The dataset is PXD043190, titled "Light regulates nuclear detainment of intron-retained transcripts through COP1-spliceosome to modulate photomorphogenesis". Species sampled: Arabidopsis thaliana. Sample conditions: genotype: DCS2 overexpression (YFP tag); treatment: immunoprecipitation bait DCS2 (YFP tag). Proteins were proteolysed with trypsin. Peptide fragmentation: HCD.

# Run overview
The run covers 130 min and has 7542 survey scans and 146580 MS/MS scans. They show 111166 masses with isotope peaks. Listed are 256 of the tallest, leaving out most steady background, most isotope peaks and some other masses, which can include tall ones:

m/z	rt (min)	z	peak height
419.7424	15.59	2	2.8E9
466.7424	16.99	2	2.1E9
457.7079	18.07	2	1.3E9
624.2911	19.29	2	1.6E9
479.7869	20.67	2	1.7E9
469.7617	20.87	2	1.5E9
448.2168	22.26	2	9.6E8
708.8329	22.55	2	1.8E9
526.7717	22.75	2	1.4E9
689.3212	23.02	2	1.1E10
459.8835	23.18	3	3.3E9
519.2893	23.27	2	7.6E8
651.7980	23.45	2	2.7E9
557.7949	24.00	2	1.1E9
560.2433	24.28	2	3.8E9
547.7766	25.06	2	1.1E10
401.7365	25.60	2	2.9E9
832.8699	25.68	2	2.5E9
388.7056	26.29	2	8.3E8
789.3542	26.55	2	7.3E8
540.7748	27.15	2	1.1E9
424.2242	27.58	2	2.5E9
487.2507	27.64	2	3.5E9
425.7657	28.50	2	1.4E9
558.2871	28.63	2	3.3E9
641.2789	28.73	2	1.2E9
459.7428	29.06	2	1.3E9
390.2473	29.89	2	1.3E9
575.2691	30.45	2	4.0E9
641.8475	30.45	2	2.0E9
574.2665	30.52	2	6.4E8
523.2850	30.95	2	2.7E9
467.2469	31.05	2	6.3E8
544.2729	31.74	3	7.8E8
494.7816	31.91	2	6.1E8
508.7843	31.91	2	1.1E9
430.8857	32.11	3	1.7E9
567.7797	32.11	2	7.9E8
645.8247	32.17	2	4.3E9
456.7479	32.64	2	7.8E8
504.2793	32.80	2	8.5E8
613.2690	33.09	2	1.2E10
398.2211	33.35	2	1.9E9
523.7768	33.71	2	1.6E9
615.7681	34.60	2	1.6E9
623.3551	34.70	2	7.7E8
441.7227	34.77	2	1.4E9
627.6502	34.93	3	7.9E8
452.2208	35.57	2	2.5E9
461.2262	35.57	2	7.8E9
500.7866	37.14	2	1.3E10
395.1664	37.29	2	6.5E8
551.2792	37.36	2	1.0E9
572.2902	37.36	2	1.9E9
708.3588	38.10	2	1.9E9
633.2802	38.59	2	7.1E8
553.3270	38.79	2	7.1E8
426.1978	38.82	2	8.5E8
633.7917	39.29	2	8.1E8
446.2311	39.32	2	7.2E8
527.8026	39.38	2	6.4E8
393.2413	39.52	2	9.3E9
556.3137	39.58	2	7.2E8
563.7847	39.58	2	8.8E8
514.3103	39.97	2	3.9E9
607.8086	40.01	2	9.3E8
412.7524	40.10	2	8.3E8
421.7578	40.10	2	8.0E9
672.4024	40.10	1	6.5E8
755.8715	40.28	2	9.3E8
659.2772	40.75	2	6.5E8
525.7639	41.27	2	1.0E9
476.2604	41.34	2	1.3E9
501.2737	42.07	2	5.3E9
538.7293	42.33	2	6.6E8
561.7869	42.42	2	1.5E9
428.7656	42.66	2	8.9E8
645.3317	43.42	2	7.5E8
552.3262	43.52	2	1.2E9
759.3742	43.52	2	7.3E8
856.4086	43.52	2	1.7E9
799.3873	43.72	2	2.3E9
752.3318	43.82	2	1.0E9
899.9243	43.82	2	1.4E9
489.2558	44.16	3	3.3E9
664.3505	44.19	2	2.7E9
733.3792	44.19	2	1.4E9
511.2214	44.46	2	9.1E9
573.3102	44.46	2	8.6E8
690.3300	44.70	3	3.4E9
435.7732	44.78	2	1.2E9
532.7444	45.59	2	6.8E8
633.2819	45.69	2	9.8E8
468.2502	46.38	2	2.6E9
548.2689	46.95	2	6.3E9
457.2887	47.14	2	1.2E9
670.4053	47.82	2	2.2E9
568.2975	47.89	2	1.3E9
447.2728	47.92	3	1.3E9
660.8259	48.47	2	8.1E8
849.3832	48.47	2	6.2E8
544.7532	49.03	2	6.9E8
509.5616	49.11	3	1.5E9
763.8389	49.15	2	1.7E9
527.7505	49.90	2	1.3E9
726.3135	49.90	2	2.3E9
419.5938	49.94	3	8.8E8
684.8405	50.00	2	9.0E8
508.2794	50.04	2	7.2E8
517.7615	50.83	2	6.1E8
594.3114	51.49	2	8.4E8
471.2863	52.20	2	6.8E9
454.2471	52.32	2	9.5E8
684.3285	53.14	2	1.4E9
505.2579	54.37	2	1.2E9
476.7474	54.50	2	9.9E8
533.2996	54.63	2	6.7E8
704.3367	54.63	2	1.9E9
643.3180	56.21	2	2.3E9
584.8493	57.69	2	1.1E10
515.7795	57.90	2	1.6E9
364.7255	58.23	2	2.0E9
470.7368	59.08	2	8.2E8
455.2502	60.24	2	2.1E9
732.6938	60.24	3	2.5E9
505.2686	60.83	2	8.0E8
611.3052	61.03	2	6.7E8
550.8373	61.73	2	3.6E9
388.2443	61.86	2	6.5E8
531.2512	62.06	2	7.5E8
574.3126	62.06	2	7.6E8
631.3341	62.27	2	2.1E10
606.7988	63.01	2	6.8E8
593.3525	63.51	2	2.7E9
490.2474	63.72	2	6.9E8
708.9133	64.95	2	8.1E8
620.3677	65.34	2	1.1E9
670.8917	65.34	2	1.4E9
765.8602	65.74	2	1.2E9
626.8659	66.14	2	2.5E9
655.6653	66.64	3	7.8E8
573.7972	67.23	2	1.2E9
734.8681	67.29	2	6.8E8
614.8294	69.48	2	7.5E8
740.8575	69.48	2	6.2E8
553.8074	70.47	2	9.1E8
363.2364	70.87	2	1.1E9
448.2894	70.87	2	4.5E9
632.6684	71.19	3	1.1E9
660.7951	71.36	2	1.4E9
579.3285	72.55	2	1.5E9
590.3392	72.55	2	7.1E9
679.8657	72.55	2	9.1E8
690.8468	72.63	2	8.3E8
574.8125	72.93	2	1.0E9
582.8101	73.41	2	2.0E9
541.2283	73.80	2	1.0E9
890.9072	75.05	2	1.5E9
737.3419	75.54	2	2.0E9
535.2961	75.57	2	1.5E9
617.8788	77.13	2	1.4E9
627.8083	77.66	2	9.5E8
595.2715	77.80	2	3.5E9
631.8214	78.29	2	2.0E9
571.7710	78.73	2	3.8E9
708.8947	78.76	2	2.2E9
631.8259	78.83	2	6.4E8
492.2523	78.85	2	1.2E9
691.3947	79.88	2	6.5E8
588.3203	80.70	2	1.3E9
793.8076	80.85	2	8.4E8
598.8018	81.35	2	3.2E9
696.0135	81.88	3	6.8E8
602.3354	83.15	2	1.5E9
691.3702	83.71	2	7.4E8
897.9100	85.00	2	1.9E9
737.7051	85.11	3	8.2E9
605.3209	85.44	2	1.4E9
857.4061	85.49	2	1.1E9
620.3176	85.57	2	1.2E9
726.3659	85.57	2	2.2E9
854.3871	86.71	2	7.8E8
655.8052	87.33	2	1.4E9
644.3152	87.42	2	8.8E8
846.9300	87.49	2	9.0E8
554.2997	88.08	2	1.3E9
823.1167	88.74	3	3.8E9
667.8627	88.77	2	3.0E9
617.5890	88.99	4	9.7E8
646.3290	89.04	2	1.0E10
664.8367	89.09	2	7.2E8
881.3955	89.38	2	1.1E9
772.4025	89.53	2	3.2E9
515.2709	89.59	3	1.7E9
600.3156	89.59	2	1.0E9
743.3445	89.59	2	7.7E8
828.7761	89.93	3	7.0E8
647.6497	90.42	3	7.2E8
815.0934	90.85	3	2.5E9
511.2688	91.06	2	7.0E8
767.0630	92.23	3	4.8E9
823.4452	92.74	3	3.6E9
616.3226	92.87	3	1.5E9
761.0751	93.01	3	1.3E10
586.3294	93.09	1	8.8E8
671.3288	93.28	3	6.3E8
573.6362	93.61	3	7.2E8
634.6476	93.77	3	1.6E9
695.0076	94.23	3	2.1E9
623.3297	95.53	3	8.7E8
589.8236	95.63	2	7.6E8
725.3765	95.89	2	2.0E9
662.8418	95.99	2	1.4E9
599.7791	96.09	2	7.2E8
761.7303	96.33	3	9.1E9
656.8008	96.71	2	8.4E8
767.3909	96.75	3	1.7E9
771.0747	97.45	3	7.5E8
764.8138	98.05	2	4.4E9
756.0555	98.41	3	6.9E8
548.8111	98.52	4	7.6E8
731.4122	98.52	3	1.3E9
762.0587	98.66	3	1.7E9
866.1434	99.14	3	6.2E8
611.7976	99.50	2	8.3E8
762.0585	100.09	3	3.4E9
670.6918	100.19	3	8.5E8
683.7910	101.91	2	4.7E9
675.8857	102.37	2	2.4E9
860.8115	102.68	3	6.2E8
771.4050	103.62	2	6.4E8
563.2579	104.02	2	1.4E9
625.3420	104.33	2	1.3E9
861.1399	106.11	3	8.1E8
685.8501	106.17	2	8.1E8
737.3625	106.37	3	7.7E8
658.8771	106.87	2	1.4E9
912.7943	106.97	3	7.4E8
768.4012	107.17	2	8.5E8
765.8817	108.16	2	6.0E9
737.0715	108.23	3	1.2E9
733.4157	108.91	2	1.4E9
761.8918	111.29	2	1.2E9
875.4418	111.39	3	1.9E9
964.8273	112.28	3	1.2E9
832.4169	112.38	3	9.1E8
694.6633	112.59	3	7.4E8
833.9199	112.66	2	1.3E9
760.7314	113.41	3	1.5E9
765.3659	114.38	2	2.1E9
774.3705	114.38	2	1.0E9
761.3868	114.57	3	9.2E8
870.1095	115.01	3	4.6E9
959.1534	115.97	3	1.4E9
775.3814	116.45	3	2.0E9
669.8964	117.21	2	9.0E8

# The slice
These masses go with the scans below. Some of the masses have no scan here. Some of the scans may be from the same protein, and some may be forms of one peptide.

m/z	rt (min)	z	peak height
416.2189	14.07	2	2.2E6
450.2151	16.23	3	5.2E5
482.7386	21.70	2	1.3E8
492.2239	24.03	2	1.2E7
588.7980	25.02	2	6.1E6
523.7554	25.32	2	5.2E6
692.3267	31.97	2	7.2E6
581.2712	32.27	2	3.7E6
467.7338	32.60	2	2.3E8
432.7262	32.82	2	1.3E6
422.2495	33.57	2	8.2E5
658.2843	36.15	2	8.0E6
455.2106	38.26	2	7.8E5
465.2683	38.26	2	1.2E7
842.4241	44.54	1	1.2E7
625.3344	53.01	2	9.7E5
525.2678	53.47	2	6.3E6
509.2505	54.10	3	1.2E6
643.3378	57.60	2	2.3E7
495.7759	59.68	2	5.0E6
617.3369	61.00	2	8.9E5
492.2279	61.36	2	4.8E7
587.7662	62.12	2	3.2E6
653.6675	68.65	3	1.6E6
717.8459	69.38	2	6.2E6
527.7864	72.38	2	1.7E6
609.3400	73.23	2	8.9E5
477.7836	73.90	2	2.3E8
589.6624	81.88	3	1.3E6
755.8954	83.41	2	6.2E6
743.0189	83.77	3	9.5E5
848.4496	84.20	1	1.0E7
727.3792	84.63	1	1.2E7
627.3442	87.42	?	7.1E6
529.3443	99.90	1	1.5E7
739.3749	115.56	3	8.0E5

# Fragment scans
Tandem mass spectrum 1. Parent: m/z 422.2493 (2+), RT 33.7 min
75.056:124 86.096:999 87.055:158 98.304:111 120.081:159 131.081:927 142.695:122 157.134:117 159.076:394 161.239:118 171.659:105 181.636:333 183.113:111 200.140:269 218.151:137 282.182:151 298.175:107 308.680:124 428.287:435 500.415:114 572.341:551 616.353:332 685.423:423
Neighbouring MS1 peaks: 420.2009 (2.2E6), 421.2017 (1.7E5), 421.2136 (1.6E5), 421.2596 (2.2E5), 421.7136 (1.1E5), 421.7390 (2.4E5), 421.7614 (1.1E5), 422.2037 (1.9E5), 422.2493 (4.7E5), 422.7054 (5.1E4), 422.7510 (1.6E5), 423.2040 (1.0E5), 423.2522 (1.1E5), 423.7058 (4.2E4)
Proposed sequence: SALGSPLAK (confident, 98%)
Ion assignments:
Imm-L/I 86.096
a2 131.081
b2 159.076
y2-18 200.140
y2 218.151
int(PLA) 282.182
int(SPL) 298.175
y4 428.287
y6 572.341
y7 685.423

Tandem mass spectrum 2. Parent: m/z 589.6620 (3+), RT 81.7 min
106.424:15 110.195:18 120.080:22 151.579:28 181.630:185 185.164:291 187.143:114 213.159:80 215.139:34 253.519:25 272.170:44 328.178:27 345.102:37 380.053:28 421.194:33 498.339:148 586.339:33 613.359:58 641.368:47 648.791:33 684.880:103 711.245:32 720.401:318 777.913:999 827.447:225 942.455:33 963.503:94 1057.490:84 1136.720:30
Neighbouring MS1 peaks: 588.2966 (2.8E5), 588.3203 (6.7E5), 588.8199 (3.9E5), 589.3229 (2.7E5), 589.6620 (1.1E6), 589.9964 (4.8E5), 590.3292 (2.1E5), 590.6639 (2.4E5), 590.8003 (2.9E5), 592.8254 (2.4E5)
Proposed sequence: IVDASNGREVIDIIPR (confident, 99%)
Ion assignments:
a2 185.164
b2 213.159
y2 272.170
y4 498.339
y5 613.359
y11^2 641.368
y12^2 684.880
y13^2 720.401
y14^2 777.913
y15^2 827.447
b9 942.455

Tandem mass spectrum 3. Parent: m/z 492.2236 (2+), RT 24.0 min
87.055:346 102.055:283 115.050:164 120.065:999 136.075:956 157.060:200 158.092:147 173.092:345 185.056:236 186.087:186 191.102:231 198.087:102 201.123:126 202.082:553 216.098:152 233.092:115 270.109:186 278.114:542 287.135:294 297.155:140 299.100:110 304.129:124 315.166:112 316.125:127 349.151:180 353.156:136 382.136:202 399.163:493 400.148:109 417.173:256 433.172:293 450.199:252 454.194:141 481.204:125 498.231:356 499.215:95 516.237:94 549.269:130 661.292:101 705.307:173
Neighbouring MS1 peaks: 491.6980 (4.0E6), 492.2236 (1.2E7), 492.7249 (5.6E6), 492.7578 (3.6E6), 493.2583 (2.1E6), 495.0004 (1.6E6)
Proposed sequence: SNNTVYNAT (confident, 99%)
Ion assignments:
Imm-N 87.055
y1-18 102.055
y1 120.065
Imm-Y 136.075
int(NA-28) 158.092
y2-18 173.092
b2-17 185.056
int(NA) 186.087
y2 191.102
int(NT-18) 198.087
int(TV) 201.123
b2 202.082
int(NT) 216.098
int(YN) 278.114
y3-18 287.135
int(NTV-18) 297.155
b3-17 299.100
int(NTV) 315.166
b3 316.125
int(YNA) 349.151
b4-18 399.163
b4-17 400.148
b4 417.173
y4-18 450.199
b5-18 498.231
b5-17 499.215
b5 516.237
y5-18 549.269
b6-18 661.292

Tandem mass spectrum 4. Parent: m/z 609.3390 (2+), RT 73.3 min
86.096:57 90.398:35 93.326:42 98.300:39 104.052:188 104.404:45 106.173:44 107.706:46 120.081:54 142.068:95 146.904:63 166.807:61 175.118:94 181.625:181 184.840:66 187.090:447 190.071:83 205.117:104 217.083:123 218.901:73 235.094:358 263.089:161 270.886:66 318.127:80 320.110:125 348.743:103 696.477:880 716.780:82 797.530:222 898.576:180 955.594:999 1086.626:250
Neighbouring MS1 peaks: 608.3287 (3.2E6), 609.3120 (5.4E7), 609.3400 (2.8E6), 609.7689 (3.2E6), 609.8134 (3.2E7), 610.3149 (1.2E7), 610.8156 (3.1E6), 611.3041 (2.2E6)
Proposed sequence: MMGTTPVIIVR (confident, 99%)
Ion assignments:
Imm-L/I 86.096
Imm-M 104.052
y1 175.118
a2 235.094
b2 263.089
b3 320.110
y6^2 348.743
y6 696.477
y7 797.530
y8 898.576
y9 955.594
y10 1086.626

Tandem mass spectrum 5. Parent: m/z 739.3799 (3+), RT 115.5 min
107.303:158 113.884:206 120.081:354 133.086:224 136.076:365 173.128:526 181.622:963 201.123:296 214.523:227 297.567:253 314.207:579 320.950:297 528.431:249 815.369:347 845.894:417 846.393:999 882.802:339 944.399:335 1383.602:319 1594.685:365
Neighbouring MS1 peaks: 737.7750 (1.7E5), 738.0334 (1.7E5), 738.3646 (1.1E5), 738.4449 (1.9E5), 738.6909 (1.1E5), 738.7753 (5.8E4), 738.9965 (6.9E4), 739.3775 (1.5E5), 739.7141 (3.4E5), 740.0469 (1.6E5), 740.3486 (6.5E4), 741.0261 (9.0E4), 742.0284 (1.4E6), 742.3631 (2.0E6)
Proposed sequence: SLLVLPPIFYEENESFYR (probable, 90%)
Ion assignments:
Imm-F 120.081
Imm-Y 136.076
a2 173.128
b2 201.123
b3 314.207
y6 815.369
y13^2 845.894
y7 944.399
y10 1383.602

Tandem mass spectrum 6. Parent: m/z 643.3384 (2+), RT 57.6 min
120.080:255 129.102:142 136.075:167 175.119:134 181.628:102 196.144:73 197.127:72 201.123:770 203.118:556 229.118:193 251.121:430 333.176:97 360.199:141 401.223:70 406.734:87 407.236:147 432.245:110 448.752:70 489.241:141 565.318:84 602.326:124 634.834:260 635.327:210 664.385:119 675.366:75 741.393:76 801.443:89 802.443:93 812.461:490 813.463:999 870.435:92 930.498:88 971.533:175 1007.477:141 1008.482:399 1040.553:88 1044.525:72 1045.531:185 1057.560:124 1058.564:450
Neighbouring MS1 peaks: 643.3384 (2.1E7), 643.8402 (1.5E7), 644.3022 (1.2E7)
Proposed sequence: DISGTPLIEGQR (confident, 99%)
Ion assignments:
y1 175.119
a2 201.123
b2 229.118
y3 360.199
y7^2 406.734
y4 489.241
y5 602.326
y7 812.461
y10 1057.560

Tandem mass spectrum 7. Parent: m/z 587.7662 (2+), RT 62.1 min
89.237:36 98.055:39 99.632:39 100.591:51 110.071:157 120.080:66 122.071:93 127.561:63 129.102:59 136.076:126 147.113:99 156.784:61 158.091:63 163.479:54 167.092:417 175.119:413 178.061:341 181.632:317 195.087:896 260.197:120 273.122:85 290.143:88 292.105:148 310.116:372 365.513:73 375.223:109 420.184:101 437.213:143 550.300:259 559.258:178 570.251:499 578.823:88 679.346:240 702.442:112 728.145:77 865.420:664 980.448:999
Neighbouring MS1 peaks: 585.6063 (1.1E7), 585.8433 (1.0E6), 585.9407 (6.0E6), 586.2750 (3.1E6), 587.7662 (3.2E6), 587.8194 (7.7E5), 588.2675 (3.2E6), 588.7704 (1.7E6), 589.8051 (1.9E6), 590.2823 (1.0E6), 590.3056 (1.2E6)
Proposed sequence: GHDWELFDR (confident, 99%)
Ion assignments:
Imm-H 110.071
Imm-F 120.080
y1-17 158.091
a2 167.092
y1 175.119
b2 195.087
y2-17 273.122
y2 290.143
b3-18 292.105
b3 310.116
y3-17 420.184
y3 437.213
y4 550.300
y8^2 559.258
y5 679.346
y6 865.420
y7 980.448

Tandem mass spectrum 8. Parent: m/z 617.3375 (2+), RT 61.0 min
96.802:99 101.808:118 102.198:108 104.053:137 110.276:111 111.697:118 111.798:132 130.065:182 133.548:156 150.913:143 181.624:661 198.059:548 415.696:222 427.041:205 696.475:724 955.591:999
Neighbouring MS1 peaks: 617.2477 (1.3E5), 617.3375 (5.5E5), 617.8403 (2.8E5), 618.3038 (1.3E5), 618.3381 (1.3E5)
Proposed sequence: M[Oxidation]MGTTPVIIVR (unlikely, 35%) or MM[Oxidation]GTTPVIIVR (unlikely, 25%) or none of these (possible, 40%)
These differ only in where the modification sits.
Ion assignments under the best match:
Imm-M 104.053
y6 696.475
y9 955.591

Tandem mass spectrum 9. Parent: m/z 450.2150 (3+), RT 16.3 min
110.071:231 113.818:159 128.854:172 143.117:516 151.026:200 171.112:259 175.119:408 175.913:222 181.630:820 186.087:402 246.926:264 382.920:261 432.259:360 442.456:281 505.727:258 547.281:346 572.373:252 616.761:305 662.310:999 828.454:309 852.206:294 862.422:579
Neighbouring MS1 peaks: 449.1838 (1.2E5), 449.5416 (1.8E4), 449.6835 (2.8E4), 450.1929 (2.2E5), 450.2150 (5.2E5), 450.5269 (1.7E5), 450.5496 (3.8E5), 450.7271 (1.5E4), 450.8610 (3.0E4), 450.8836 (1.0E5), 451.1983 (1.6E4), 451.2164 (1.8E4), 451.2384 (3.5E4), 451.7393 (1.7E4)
Proposed sequence: VANSDSIDDKER (confident, 99%)
Ion assignments:
a2 143.117
b2 171.112
y1 175.119
int(AN) 186.087
y3 432.259
y4 547.281
y11-17^2 616.761
y5 662.310
y7 862.422

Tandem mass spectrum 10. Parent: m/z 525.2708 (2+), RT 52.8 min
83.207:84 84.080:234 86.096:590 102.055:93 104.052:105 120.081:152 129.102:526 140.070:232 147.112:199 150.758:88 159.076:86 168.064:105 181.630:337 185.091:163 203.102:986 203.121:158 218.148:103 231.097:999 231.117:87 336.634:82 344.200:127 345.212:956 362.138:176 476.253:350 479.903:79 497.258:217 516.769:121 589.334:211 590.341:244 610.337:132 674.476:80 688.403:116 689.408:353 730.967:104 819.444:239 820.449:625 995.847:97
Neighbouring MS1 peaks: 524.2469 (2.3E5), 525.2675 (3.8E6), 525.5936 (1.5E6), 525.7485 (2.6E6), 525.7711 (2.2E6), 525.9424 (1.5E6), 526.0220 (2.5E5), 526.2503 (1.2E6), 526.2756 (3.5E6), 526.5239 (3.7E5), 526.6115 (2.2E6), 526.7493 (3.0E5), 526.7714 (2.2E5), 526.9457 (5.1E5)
Proposed sequence: TEMVIMPTK (confident, 99%)
Ion assignments:
Imm-K-17 84.080
Imm-L/I 86.096
Imm-E 102.055
Imm-M 104.052
y1-18 129.102
y1 147.112
a2 203.102
int(MV-28) 203.121
b2 231.097
int(MV) 231.117
int(MVI) 344.200
y3 345.212
b3 362.138
y4 476.253
y5 589.334
y6 688.403
y7 819.444

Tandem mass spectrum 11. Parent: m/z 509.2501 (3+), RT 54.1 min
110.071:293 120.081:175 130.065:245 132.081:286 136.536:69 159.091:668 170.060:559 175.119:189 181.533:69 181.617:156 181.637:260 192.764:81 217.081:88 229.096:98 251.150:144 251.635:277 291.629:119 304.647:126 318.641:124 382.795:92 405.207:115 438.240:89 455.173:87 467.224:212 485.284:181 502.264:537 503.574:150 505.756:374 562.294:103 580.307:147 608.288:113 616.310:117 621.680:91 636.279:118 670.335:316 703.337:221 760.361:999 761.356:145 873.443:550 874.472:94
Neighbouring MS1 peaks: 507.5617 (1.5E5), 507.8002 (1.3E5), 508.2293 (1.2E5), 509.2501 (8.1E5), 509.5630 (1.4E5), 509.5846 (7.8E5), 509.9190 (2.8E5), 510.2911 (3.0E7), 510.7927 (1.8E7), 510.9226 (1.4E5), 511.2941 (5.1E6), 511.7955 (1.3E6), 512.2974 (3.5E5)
Proposed sequence: WSELHLGSNPTER (confident, 99%)
Ion assignments:
Imm-H 110.071
Imm-W 159.091
y1 175.119
int(SE) 217.081
int(LH) 251.150
y4^2 251.635
y3 405.207
int(SELH) 467.224
y4 502.264
p-17^3 503.574
y9^2 505.756
y10^2 562.294
y5 616.310
y12^2 670.335
y6 703.337
y7 760.361
y8 873.443

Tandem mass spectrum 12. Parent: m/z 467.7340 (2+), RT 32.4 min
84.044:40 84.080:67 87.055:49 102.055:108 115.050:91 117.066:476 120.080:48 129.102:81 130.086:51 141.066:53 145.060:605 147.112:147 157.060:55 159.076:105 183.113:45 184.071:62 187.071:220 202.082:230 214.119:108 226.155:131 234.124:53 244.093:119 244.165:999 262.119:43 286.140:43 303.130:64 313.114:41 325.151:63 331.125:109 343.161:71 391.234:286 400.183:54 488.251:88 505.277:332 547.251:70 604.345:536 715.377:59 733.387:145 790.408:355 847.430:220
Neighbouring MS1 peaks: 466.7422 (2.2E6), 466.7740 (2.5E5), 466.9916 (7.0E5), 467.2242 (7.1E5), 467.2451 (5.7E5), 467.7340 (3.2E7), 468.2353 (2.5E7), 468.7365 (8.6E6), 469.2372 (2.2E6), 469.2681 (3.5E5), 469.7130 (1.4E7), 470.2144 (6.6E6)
Proposed sequence: SGGEVNFPK (confident, 99%)
Ion assignments:
Imm-E-18 84.044
Imm-K-17 84.080
Imm-N 87.055
Imm-E 102.055
int(GG) 115.050
a2 117.066
Imm-F 120.080
y1-18 129.102
y1-17 130.086
b2 145.060
y1 147.112
int(GE-28) 159.076
b3-18 184.071
int(GE) 187.071
b3 202.082
int(VN) 214.119
y2-18 226.155
int(NF-28) 234.124
int(GGE) 244.093
y2 244.165
int(NF) 262.119
int(GEV) 286.140
a4 303.130
b4-18 313.114
int(EVN-18) 325.151
b4 331.125
int(EVN) 343.161
y3 391.234
int(GEVN) 400.183
y4-17 488.251
y4 505.277
y5 604.345
y6-18 715.377
y6 733.387
y7 790.408
y8 847.430

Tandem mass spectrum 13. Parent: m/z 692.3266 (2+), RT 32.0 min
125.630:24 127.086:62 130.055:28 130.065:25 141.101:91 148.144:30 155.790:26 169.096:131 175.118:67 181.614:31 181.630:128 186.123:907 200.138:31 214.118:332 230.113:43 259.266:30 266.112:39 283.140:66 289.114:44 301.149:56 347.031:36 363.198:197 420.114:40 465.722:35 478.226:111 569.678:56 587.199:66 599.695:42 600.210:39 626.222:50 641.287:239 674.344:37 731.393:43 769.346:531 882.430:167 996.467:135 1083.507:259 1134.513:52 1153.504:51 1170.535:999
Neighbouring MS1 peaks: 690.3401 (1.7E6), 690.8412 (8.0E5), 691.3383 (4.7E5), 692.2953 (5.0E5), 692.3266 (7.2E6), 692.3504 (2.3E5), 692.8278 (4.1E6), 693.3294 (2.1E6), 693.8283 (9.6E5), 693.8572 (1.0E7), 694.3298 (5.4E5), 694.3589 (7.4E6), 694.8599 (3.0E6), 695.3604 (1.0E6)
Proposed sequence: NVSSNIQYDSTR (confident, 99%)
Ion assignments:
y1 175.118
a2 186.123
b2 214.118
b3-18 283.140
int(SSN) 289.114
b3 301.149
y3 363.198
y4 478.226
y5 641.287
y6 769.346
y7 882.430
y8 996.467
y9 1083.507
y10-17 1153.504
y10 1170.535

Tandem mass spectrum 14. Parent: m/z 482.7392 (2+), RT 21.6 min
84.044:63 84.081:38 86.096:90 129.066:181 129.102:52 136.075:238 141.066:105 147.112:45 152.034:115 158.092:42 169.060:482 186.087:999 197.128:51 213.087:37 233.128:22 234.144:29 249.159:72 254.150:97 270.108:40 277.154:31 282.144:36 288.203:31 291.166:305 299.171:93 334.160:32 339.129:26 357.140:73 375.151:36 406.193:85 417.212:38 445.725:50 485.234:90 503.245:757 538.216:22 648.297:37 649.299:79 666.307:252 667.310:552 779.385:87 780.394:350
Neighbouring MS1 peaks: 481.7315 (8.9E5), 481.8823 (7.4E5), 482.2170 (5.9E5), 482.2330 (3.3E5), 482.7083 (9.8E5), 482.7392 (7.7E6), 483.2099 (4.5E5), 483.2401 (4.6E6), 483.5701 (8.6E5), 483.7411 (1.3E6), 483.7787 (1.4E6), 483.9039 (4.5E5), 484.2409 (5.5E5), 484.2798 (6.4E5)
Proposed sequence: GQIYPDGSK (confident, 99%)
Ion assignments:
Imm-Q-17 84.044
Imm-K-17 84.081
Imm-L/I 86.096
y1-18 129.102
Imm-Y 136.075
y1 147.112
a2 158.092
b2-17 169.060
b2 186.087
int(PD) 213.087
y2 234.144
int(IY-28) 249.159
int(PDG) 270.108
int(IY) 277.154
b3-17 282.144
y3 291.166
b3 299.171
int(PDGS) 357.140
y4 406.193
y5-18 485.234
y5 503.245
y6-18 648.297
y6 666.307
y7 779.385

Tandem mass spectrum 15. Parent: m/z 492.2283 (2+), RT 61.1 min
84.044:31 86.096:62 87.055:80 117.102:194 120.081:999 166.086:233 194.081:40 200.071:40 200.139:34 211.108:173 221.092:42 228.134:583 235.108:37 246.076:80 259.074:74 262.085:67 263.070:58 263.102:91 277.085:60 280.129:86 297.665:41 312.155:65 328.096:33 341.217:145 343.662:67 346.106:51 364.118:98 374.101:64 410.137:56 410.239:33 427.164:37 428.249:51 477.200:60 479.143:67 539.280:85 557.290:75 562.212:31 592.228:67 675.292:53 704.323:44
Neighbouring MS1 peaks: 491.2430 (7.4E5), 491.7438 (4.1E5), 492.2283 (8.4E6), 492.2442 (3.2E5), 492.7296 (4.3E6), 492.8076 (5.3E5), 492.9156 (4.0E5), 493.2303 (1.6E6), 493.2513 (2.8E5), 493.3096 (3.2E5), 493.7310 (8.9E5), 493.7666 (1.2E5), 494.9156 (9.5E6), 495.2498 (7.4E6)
Proposed sequence: VQLSEM[Oxidation]NF (confident, 99%)
Ion assignments:
Imm-E-18 84.044
Imm-L/I 86.096
Imm-N 87.055
Imm-F 120.081
y1 166.086
a2 200.139
b2-17 211.108
b2 228.134
int(EM[Oxidation]-18) 259.074
int(M[Oxidation]N) 262.085
y2-17 263.102
int(EM[Oxidation]) 277.085
y2 280.129
b3 341.217
int(SEM[Oxidation]-18) 346.106
int(SEM[Oxidation]) 364.118
y3-17 410.137
b4-18 410.239
y3 427.164
b4 428.249
int(LSEM[Oxidation]) 477.200
b5-18 539.280
b5 557.290
b6 704.323

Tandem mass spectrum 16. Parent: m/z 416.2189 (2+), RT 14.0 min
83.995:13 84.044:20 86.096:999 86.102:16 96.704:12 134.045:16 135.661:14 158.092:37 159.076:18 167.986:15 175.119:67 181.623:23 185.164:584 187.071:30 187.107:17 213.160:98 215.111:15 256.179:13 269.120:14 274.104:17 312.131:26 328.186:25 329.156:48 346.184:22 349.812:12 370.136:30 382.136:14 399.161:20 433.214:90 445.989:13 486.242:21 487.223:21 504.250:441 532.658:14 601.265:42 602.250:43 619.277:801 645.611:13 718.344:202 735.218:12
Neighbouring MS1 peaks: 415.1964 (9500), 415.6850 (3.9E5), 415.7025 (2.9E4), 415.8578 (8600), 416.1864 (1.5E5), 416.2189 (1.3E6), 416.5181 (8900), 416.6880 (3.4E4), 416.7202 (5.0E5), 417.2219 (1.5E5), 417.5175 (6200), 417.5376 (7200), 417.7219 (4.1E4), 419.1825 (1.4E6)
Proposed sequence: IVDASNGR (confident, 99%)
Ion assignments:
Imm-L/I 86.096
y1-17 158.092
int(AS) 159.076
y1 175.119
a2 185.164
int(DA) 187.071
b2 213.160
y2-17 215.111
int(DAS) 274.104
b3 328.186
y3-17 329.156
y3 346.184
y4 433.214
y5-18 486.242
y5-17 487.223
y5 504.250
y6-18 601.265
y6-17 602.250
y6 619.277
y7 718.344

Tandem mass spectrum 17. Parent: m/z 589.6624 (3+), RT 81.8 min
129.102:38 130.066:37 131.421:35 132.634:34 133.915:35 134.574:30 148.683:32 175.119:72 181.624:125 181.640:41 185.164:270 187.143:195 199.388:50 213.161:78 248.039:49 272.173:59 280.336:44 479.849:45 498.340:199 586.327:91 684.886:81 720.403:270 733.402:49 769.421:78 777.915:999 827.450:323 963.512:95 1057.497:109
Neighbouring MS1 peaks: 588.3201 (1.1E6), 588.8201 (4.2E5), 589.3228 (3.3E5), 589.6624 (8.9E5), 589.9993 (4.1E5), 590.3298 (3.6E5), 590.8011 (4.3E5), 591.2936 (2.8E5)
Same precursor as scan 2 and at about the same time. Recurring here: that scan's b2, y2, y4, y12^2, y13^2, y14^2 and y15^2.
Proposed sequence: IVDASNGREVIDIIPR (probable, 90%)
Ion assignments:
y1 175.119
a2 185.164
b2 213.161
y2 272.173
y4 498.340
y12^2 684.886
y13^2 720.403
y14^2 777.915
y15^2 827.450

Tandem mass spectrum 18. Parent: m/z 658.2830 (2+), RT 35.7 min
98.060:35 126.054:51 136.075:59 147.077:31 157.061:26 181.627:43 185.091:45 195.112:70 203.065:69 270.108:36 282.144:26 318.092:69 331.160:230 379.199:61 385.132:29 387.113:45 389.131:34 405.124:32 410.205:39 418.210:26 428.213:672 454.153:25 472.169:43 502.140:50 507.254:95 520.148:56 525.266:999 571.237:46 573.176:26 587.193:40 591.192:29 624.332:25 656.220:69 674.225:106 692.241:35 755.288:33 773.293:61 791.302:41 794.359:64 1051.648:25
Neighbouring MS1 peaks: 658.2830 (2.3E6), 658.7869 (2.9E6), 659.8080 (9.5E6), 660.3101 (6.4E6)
Proposed sequence: SDSDDATVPPPSGA (confident, 99%)
Ion assignments:
y2 147.077
int(PS) 185.091
int(PP) 195.112
b2 203.065
int(PPS) 282.144
int(DSD) 318.092
y4 331.160
int(PPPS) 379.199
b4-18 387.113
int(SDDA) 389.131
b4 405.124
y5-18 410.205
y5 428.213
b5-18 502.140
y6-18 507.254
b5 520.148
y6 525.266
b6-18 573.176
b6 591.192
y7 624.332
b7-18 674.225
b7 692.241
b8-18 773.293
b8 791.302

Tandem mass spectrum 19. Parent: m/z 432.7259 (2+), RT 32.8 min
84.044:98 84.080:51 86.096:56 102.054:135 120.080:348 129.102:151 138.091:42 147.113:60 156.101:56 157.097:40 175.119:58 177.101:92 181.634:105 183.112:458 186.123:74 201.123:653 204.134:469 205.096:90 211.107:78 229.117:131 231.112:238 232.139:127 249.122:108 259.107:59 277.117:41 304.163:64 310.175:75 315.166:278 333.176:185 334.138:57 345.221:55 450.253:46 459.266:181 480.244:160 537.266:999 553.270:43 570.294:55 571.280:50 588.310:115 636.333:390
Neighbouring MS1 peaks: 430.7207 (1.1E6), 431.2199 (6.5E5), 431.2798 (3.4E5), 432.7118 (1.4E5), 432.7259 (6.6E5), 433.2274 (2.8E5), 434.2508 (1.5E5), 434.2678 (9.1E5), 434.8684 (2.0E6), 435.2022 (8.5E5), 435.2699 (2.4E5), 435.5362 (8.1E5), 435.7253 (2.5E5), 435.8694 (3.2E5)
Proposed sequence: EVVGFEGK (confident, 99%)
Ion assignments:
Imm-E-18 84.044
Imm-K-17 84.080
a1 102.054
Imm-F 120.080
y1-18 129.102
y1 147.113
int(VG) 157.097
int(GF-28) 177.101
y2-18 186.123
a2 201.123
y2 204.134
int(GF) 205.096
b2-18 211.107
b2 229.117
int(FE-28) 249.122
int(FE-18) 259.107
int(FE) 277.117
int(VGF) 304.163
b3-18 310.175
y3-18 315.166
y3 333.176
int(GFE) 334.138
y4 480.244
y5 537.266
y6 636.333

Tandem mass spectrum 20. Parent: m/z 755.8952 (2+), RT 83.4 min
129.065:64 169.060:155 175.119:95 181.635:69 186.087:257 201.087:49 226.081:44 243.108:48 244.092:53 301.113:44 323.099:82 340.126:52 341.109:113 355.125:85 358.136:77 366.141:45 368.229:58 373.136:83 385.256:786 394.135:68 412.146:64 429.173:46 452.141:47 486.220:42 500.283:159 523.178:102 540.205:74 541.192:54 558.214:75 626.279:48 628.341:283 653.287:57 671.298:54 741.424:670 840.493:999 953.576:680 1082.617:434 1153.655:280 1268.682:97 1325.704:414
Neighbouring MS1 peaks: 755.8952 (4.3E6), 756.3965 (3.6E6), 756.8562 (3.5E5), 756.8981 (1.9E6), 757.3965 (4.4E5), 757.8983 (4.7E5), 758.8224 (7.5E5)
Proposed sequence: GQGDAEIVLQDPLR (confident, 99%)
Ion assignments:
b2-17 169.060
y1 175.119
b2 186.087
int(AE) 201.087
b3-17 226.081
b3 243.108
int(QD) 244.092
int(QGD) 301.113
b4-18 340.126
b4-17 341.109
b4 358.136
y3-17 368.229
int(GDAE) 373.136
y3 385.256
b5-17 412.146
b5 429.173
y4 500.283
b6-18 540.205
b6-17 541.192
b6 558.214
y5 628.341
b7-18 653.287
b7 671.298
y6 741.424
y7 840.493
y8 953.576
y9 1082.617
y10 1153.655
y11 1268.682
y12 1325.704

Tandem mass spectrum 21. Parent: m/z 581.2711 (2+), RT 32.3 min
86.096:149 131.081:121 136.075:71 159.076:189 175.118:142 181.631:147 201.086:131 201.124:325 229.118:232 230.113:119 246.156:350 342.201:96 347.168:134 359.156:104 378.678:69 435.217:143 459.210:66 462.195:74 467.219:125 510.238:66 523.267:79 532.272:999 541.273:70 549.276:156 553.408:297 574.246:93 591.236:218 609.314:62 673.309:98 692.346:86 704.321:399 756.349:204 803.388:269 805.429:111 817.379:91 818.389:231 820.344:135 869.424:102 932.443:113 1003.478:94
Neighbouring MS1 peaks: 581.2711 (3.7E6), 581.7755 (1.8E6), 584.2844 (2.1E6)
Proposed sequence: SAAEVIEDGDR (confident, 99%)
Ion assignments:
Imm-L/I 86.096
a2 131.081
b2 159.076
y1 175.118
b3 230.113
int(EVI) 342.201
y3 347.168
b4 359.156
y4 462.195
y5 591.236
y6 704.321
y7 803.388
y8 932.443
y9 1003.478

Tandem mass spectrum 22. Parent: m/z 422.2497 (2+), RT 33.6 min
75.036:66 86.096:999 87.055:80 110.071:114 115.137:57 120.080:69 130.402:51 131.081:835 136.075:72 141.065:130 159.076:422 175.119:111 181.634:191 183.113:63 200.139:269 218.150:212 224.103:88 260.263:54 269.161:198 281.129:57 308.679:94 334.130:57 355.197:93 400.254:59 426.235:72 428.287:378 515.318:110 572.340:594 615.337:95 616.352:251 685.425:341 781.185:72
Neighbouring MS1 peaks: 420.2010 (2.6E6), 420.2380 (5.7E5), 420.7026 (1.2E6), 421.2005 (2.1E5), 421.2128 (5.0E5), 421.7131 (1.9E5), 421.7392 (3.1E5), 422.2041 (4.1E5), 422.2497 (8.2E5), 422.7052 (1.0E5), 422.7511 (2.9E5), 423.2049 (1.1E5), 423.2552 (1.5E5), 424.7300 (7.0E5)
The same precursor as scan 1 and at about the same time. The peaks in common include that scan's b2, y2, y4, y6 and y7.
Proposed sequence: SALGSPLAK (confident, 99%)
Ion assignments:
Imm-L/I 86.096
a2 131.081
b2-18 141.065
b2 159.076
y2-18 200.139
y2 218.150
int(LGSP) 355.197
y4 428.287
y5 515.318
y6 572.340
y7 685.425

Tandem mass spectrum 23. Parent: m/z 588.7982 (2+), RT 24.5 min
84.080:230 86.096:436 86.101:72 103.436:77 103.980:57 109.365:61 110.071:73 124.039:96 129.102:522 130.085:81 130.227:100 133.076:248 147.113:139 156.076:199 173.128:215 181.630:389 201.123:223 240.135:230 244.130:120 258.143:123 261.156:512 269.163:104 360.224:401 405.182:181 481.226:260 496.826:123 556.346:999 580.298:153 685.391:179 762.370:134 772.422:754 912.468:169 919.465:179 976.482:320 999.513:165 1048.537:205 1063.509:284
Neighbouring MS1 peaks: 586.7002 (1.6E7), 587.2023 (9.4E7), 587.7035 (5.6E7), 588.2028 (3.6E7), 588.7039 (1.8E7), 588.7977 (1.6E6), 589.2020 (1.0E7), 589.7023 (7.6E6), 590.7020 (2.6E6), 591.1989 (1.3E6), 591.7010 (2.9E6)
Proposed sequence: LSGM[Oxidation]SEPVVNK (confident, 99%)
Ion assignments:
Imm-K-17 84.080
Imm-L/I 86.096
y1-18 129.102
y1-17 130.085
y1 147.113
a2 173.128
b2 201.123
b3-18 240.135
y2-17 244.130
b3 258.143
y2 261.156
y3 360.224
b4 405.182
y5 556.346
y6 685.391
y7 772.422
y8 919.465
y9 976.482
y10-64 999.513
y10 1063.509

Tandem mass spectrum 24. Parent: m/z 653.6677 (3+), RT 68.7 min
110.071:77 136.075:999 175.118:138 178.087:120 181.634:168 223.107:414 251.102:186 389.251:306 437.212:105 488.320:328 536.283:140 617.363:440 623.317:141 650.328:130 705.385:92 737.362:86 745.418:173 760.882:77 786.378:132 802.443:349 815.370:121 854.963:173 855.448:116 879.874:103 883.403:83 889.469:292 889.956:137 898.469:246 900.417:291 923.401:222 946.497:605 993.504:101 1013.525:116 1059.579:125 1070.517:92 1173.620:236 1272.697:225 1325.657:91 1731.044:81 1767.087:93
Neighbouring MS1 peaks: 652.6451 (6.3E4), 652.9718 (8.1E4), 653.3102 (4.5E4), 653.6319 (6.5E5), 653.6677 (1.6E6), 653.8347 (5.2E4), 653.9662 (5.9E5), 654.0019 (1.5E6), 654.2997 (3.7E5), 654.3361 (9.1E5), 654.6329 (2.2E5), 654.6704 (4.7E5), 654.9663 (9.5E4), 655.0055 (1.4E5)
Proposed sequence: YSGLEHVNIGSGQEVTIR (confident, 99%)
Ion assignments:
Imm-H 110.071
Imm-Y 136.075
y1 175.118
a2 223.107
b2 251.102
y3 389.251
int(GLEH) 437.212
y4 488.320
y5 617.363
y13^2 705.385
y6 745.418
b7 786.378
y7 802.443
y16^2 854.963
b8-17 883.403
y8 889.469
y17-17^2 889.956
y17^2 898.469
b8 900.417
y9 946.497
y10 1059.579
b10 1070.517
y11 1173.620
y12 1272.697

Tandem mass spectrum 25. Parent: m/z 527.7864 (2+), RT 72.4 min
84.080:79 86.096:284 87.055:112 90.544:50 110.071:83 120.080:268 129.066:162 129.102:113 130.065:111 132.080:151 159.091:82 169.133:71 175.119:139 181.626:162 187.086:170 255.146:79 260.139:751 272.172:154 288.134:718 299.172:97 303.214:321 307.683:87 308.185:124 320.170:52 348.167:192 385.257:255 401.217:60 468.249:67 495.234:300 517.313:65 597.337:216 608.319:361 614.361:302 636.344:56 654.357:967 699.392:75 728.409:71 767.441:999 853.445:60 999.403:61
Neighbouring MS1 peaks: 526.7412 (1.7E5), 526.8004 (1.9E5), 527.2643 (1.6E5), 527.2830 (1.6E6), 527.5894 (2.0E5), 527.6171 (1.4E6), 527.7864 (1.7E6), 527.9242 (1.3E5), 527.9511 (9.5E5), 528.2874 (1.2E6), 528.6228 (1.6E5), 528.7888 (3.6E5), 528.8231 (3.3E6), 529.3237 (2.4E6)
Proposed sequence: TWIGPDIPR (confident, 99%)
Ion assignments:
Imm-L/I 86.096
Imm-W 159.091
y1 175.119
y2-17 255.146
a2 260.139
y2 272.172
b2 288.134
y5^2 299.172
y3 385.257
b3 401.217
y5 597.337
y6-18 636.344
y6 654.357
y7 767.441

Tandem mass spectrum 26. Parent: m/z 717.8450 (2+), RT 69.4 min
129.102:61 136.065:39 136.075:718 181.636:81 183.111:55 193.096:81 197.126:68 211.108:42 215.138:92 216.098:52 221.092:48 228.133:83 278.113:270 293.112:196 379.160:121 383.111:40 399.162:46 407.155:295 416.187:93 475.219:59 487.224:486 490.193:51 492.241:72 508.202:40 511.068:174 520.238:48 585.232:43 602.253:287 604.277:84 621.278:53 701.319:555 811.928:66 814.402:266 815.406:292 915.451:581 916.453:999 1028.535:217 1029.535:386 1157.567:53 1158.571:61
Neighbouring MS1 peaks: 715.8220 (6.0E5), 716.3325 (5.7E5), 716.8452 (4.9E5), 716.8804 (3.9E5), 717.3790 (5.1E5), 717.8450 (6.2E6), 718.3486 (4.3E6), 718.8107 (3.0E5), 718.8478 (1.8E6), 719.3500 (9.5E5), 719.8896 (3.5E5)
Proposed sequence: GGYEITIVDASN[Ammonia-loss]GR (likely, 70%) or none of these (unlikely, 30%)
Ion assignments:
Imm-Y 136.075
int(GY-28) 193.096
int(IT-18) 197.126
int(IT) 215.138
int(GY) 221.092
b3 278.113
int(YE) 293.112
a4 379.160
y4-17 399.162
b4 407.155
y4 416.187
y5 487.224
a5 492.241
b5 520.238
y6 602.253
y7 701.319
y8 814.402
y9 915.451
y10 1028.535
y11 1157.567
y11 isotope 1158.571

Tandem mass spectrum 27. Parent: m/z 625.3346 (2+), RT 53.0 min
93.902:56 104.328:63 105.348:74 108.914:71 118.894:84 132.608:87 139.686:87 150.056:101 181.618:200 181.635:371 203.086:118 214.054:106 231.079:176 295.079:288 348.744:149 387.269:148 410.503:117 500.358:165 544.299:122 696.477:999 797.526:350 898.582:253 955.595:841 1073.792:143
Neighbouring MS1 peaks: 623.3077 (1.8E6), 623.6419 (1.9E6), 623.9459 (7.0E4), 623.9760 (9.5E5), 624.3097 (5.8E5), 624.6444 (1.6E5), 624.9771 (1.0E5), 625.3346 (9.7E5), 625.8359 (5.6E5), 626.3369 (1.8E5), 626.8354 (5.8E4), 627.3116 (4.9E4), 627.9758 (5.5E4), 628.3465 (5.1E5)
Against scan 4, this peptide measures about 31.99 Da heavier. Recurring here: scan 4's y6, y6^2, y7, y8 and y9. Moved by the same mass: scan 4's b2 to 295.079.
Proposed sequence: M[Oxidation]M[Oxidation]GTTPVIIVR (confident, 99%)
Ion assignments:
b2-64 231.079
b2 295.079
y6^2 348.744
y3 387.269
y4 500.358
y6 696.477
y7 797.526
y8 898.582
y9 955.595

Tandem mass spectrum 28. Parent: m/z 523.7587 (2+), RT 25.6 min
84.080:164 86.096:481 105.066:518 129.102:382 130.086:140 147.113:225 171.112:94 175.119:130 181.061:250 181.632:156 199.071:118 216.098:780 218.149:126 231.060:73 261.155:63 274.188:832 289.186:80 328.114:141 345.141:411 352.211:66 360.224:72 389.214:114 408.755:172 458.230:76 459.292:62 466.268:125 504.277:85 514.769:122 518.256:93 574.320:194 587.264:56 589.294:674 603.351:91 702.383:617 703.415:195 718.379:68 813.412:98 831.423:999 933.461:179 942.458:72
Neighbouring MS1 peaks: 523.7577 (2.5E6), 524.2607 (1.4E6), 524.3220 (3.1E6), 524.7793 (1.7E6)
Proposed sequence: SQEIAEDVR (confident, 99%)
Ion assignments:
Imm-L/I 86.096
y1 175.119
b2-17 199.071
b2 216.098
y2 274.188
b3-17 328.114
b3 345.141
y3 389.214
y4 518.256
y5 589.294
y6 702.383
y7-18 813.412
y7 831.423
y8-17 942.458
Further peaks fit a co-eluting peptide: DDLKDVAAAK (2+, m/z 523.28): y1 147.113, y2 218.149, b2 231.060, y3 289.186, y4 360.224, y5 459.292, y6 574.320, b5 587.264

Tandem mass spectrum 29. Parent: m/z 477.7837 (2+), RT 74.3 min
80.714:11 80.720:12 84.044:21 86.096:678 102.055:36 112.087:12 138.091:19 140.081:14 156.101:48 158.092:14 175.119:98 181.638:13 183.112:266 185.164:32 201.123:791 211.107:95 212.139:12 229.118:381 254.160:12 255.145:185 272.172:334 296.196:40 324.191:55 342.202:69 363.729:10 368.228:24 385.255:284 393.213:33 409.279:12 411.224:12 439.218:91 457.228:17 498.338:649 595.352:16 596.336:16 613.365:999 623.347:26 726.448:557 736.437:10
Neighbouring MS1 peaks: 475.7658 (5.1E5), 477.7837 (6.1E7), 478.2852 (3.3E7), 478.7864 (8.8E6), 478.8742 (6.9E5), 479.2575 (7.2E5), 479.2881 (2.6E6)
Compared with scan 2, this peptide measures about 812.41 Da lighter. Recurring here: scan 2's y2, y4 and y5.
Proposed sequence: EVIDIIPR (confident, 99%)
Ion assignments:
Imm-E-18 84.044
Imm-L/I 86.096
a1 102.055
Imm-R-17 112.087
y1-17 158.092
y1 175.119
a2 201.123
b2-18 211.107
b2 229.118
y2-18 254.160
y2-17 255.145
y2 272.172
b3-18 324.191
b3 342.202
y6^2 363.729
y3-17 368.228
y3 385.255
b4-18 439.218
b4 457.228
y4 498.338
y5-18 595.352
y5-17 596.336
y5 613.365
y6 726.448

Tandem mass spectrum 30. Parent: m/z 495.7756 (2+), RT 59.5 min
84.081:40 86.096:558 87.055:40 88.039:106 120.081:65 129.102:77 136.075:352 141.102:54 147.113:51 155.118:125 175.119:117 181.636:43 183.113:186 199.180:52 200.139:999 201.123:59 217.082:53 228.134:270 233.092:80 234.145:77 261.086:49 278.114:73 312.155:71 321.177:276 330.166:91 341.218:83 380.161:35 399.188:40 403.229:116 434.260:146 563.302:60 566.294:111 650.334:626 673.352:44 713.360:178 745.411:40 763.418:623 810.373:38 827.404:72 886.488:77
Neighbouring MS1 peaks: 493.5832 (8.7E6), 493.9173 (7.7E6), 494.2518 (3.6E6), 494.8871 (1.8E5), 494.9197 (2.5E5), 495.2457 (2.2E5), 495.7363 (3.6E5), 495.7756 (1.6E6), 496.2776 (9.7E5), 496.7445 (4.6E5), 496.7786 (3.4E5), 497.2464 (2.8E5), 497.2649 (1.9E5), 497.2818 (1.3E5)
Proposed sequence: NLISEISSK (confident, 99%)
Ion assignments:
Imm-K-17 84.081
Imm-L/I 86.096
a1 87.055
y1-18 129.102
y1 147.113
int(IS-18) 183.113
a2 200.139
int(IS) 201.123
int(SE) 217.082
b2 228.134
y2 234.145
int(ISE-18) 312.155
y3 321.177
int(ISE) 330.166
b3 341.218
y4 434.260
y5 563.302
y6 650.334
y7-18 745.411
y7 763.418

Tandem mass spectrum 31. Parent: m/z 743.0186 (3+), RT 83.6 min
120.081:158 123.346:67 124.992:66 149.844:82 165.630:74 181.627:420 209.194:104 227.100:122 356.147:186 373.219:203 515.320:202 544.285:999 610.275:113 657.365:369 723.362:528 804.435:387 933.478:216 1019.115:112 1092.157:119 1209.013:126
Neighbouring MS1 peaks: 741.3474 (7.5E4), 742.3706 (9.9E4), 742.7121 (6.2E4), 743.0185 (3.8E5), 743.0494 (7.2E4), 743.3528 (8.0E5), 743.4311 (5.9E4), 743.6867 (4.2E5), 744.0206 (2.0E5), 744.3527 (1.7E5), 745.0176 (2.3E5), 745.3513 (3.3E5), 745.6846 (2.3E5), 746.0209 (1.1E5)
Proposed sequence: MNNHLLPEESEEFLGNPTR (probable, 90%)
Ion assignments:
Imm-F 120.081
int(PE) 227.100
int(PEE) 356.147
y3 373.219
y5 544.285
b5 610.275
y6 657.365
b6 723.362
y7 804.435
y8 933.478

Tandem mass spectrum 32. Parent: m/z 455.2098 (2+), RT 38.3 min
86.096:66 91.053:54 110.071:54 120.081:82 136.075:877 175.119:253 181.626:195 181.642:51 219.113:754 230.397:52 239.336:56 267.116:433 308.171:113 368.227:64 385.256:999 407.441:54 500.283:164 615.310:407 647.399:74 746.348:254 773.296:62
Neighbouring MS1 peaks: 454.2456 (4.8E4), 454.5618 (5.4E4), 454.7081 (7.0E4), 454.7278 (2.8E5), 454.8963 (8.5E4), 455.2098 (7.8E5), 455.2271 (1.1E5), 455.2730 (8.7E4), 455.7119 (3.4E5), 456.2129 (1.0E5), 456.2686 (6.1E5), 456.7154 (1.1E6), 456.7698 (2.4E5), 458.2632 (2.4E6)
Proposed sequence: YMDDPIR (confident, 99%)
Ion assignments:
Imm-L/I 86.096
Imm-Y 136.075
y1 175.119
a2 267.116
y3-17 368.227
y3 385.256
y4 500.283
y5 615.310
y6 746.348

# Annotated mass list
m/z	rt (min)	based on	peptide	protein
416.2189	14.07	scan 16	IVDASNGR	petA
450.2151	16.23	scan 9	VANSDSIDDKER	ycf2-A
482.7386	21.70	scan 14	GQIYPDGSK	petA
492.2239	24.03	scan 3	SNNTVYNAT	petA
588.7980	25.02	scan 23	LSGM[Oxidation]SEPVVNK	TIM44-2 (or a close relative)
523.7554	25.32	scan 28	SQEIAEDVR	TIM44-2 (or a close relative)
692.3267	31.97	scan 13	NVSSNIQYDSTR	ycf2-A
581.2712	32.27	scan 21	SAAEVIEDGDR	PRT6
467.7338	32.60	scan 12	SGGEVNFPK	OEP6
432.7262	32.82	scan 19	EVVGFEGK	GER1
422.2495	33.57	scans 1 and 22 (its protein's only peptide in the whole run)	SALGSPLAK	NIFU4 (rests on one peptide)
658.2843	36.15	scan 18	SDSDDATVPPPSGA	OEP6
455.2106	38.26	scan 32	YMDDPIR	ycf2-A
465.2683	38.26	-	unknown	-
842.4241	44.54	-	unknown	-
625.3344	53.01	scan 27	M[Oxidation]M[Oxidation]GTTPVIIVR	TIM44-2
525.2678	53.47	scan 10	TEMVIMPTK	TIM44-2
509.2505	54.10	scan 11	WSELHLGSNPTER	ycf2-A
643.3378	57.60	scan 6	DISGTPLIEGQR	ycf2-A
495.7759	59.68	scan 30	NLISEISSK	ycf2-A
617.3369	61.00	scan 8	M[Oxidation]MGTTPVIIVR (only a guess)	TIM44-2, if the peptide is right
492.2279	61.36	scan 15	VQLSEM[Oxidation]NF	petA
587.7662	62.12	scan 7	GHDWELFDR	ycf2-A
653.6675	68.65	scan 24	YSGLEHVNIGSGQEVTIR	GER1
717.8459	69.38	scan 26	GGYEITIVDASN[Ammonia-loss]GR (uncertain)	petA, if the peptide is right
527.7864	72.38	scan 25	TWIGPDIPR	Transducin/WD40 repeat-like superfamily protein (Q9SUT4)
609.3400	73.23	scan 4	MMGTTPVIIVR	TIM44-2
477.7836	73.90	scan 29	EVIDIIPR	petA
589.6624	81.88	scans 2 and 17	IVDASNGREVIDIIPR	petA
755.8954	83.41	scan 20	GQGDAEIVLQDPLR	petA
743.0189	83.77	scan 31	MNNHLLPEESEEFLGNPTR	ycf2-A
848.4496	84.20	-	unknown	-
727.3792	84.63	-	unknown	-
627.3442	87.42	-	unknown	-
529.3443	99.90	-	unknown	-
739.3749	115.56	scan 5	SLLVLPPIFYEENESFYR	ycf2-A

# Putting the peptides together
- Scans 2, 3, 14, 15, 16, 17, 20 and 29: 7 peptides of Cytochrome f (petA, P56771). These scans cover residues 192-209, 229-244, 272-285 and 313-320 of its 320 residues. Scan 26 may belong here too.
- Scans 4, 10, 23, 27 and 28: 4 peptides of Mitochondrial import inner membrane translocase subunit TIM44-2 (TIM44-2, Q5XF06). These scans cover residues 232-240, 264-283 and 395-405 of its 469 residues. 2 of the peptides could also come from a close relative. Scan 8 may belong here too.
- Scans 5, 6, 7, 9, 11, 13, 30, 31 and 32: 9 peptides of Protein Ycf2 (ycf2-A, P56786). These scans cover residues 222-228, 230-238, 370-381, 473-491, 501-513, 665-682, 1150-1161, 1309-1317 and 1520-1531 of its 2294 residues.
- Scans 12 and 18: 2 peptides of At3g63160 (OEP6, Q9M1X3). These scans cover residues 5-13 and 56-69 of its 69 residues.
- Scans 19 and 24: 2 peptides of GDP-L-fucose synthase 1 (GER1, O49213). These scans cover residues 241-258 and 266-273 of its 323 residues.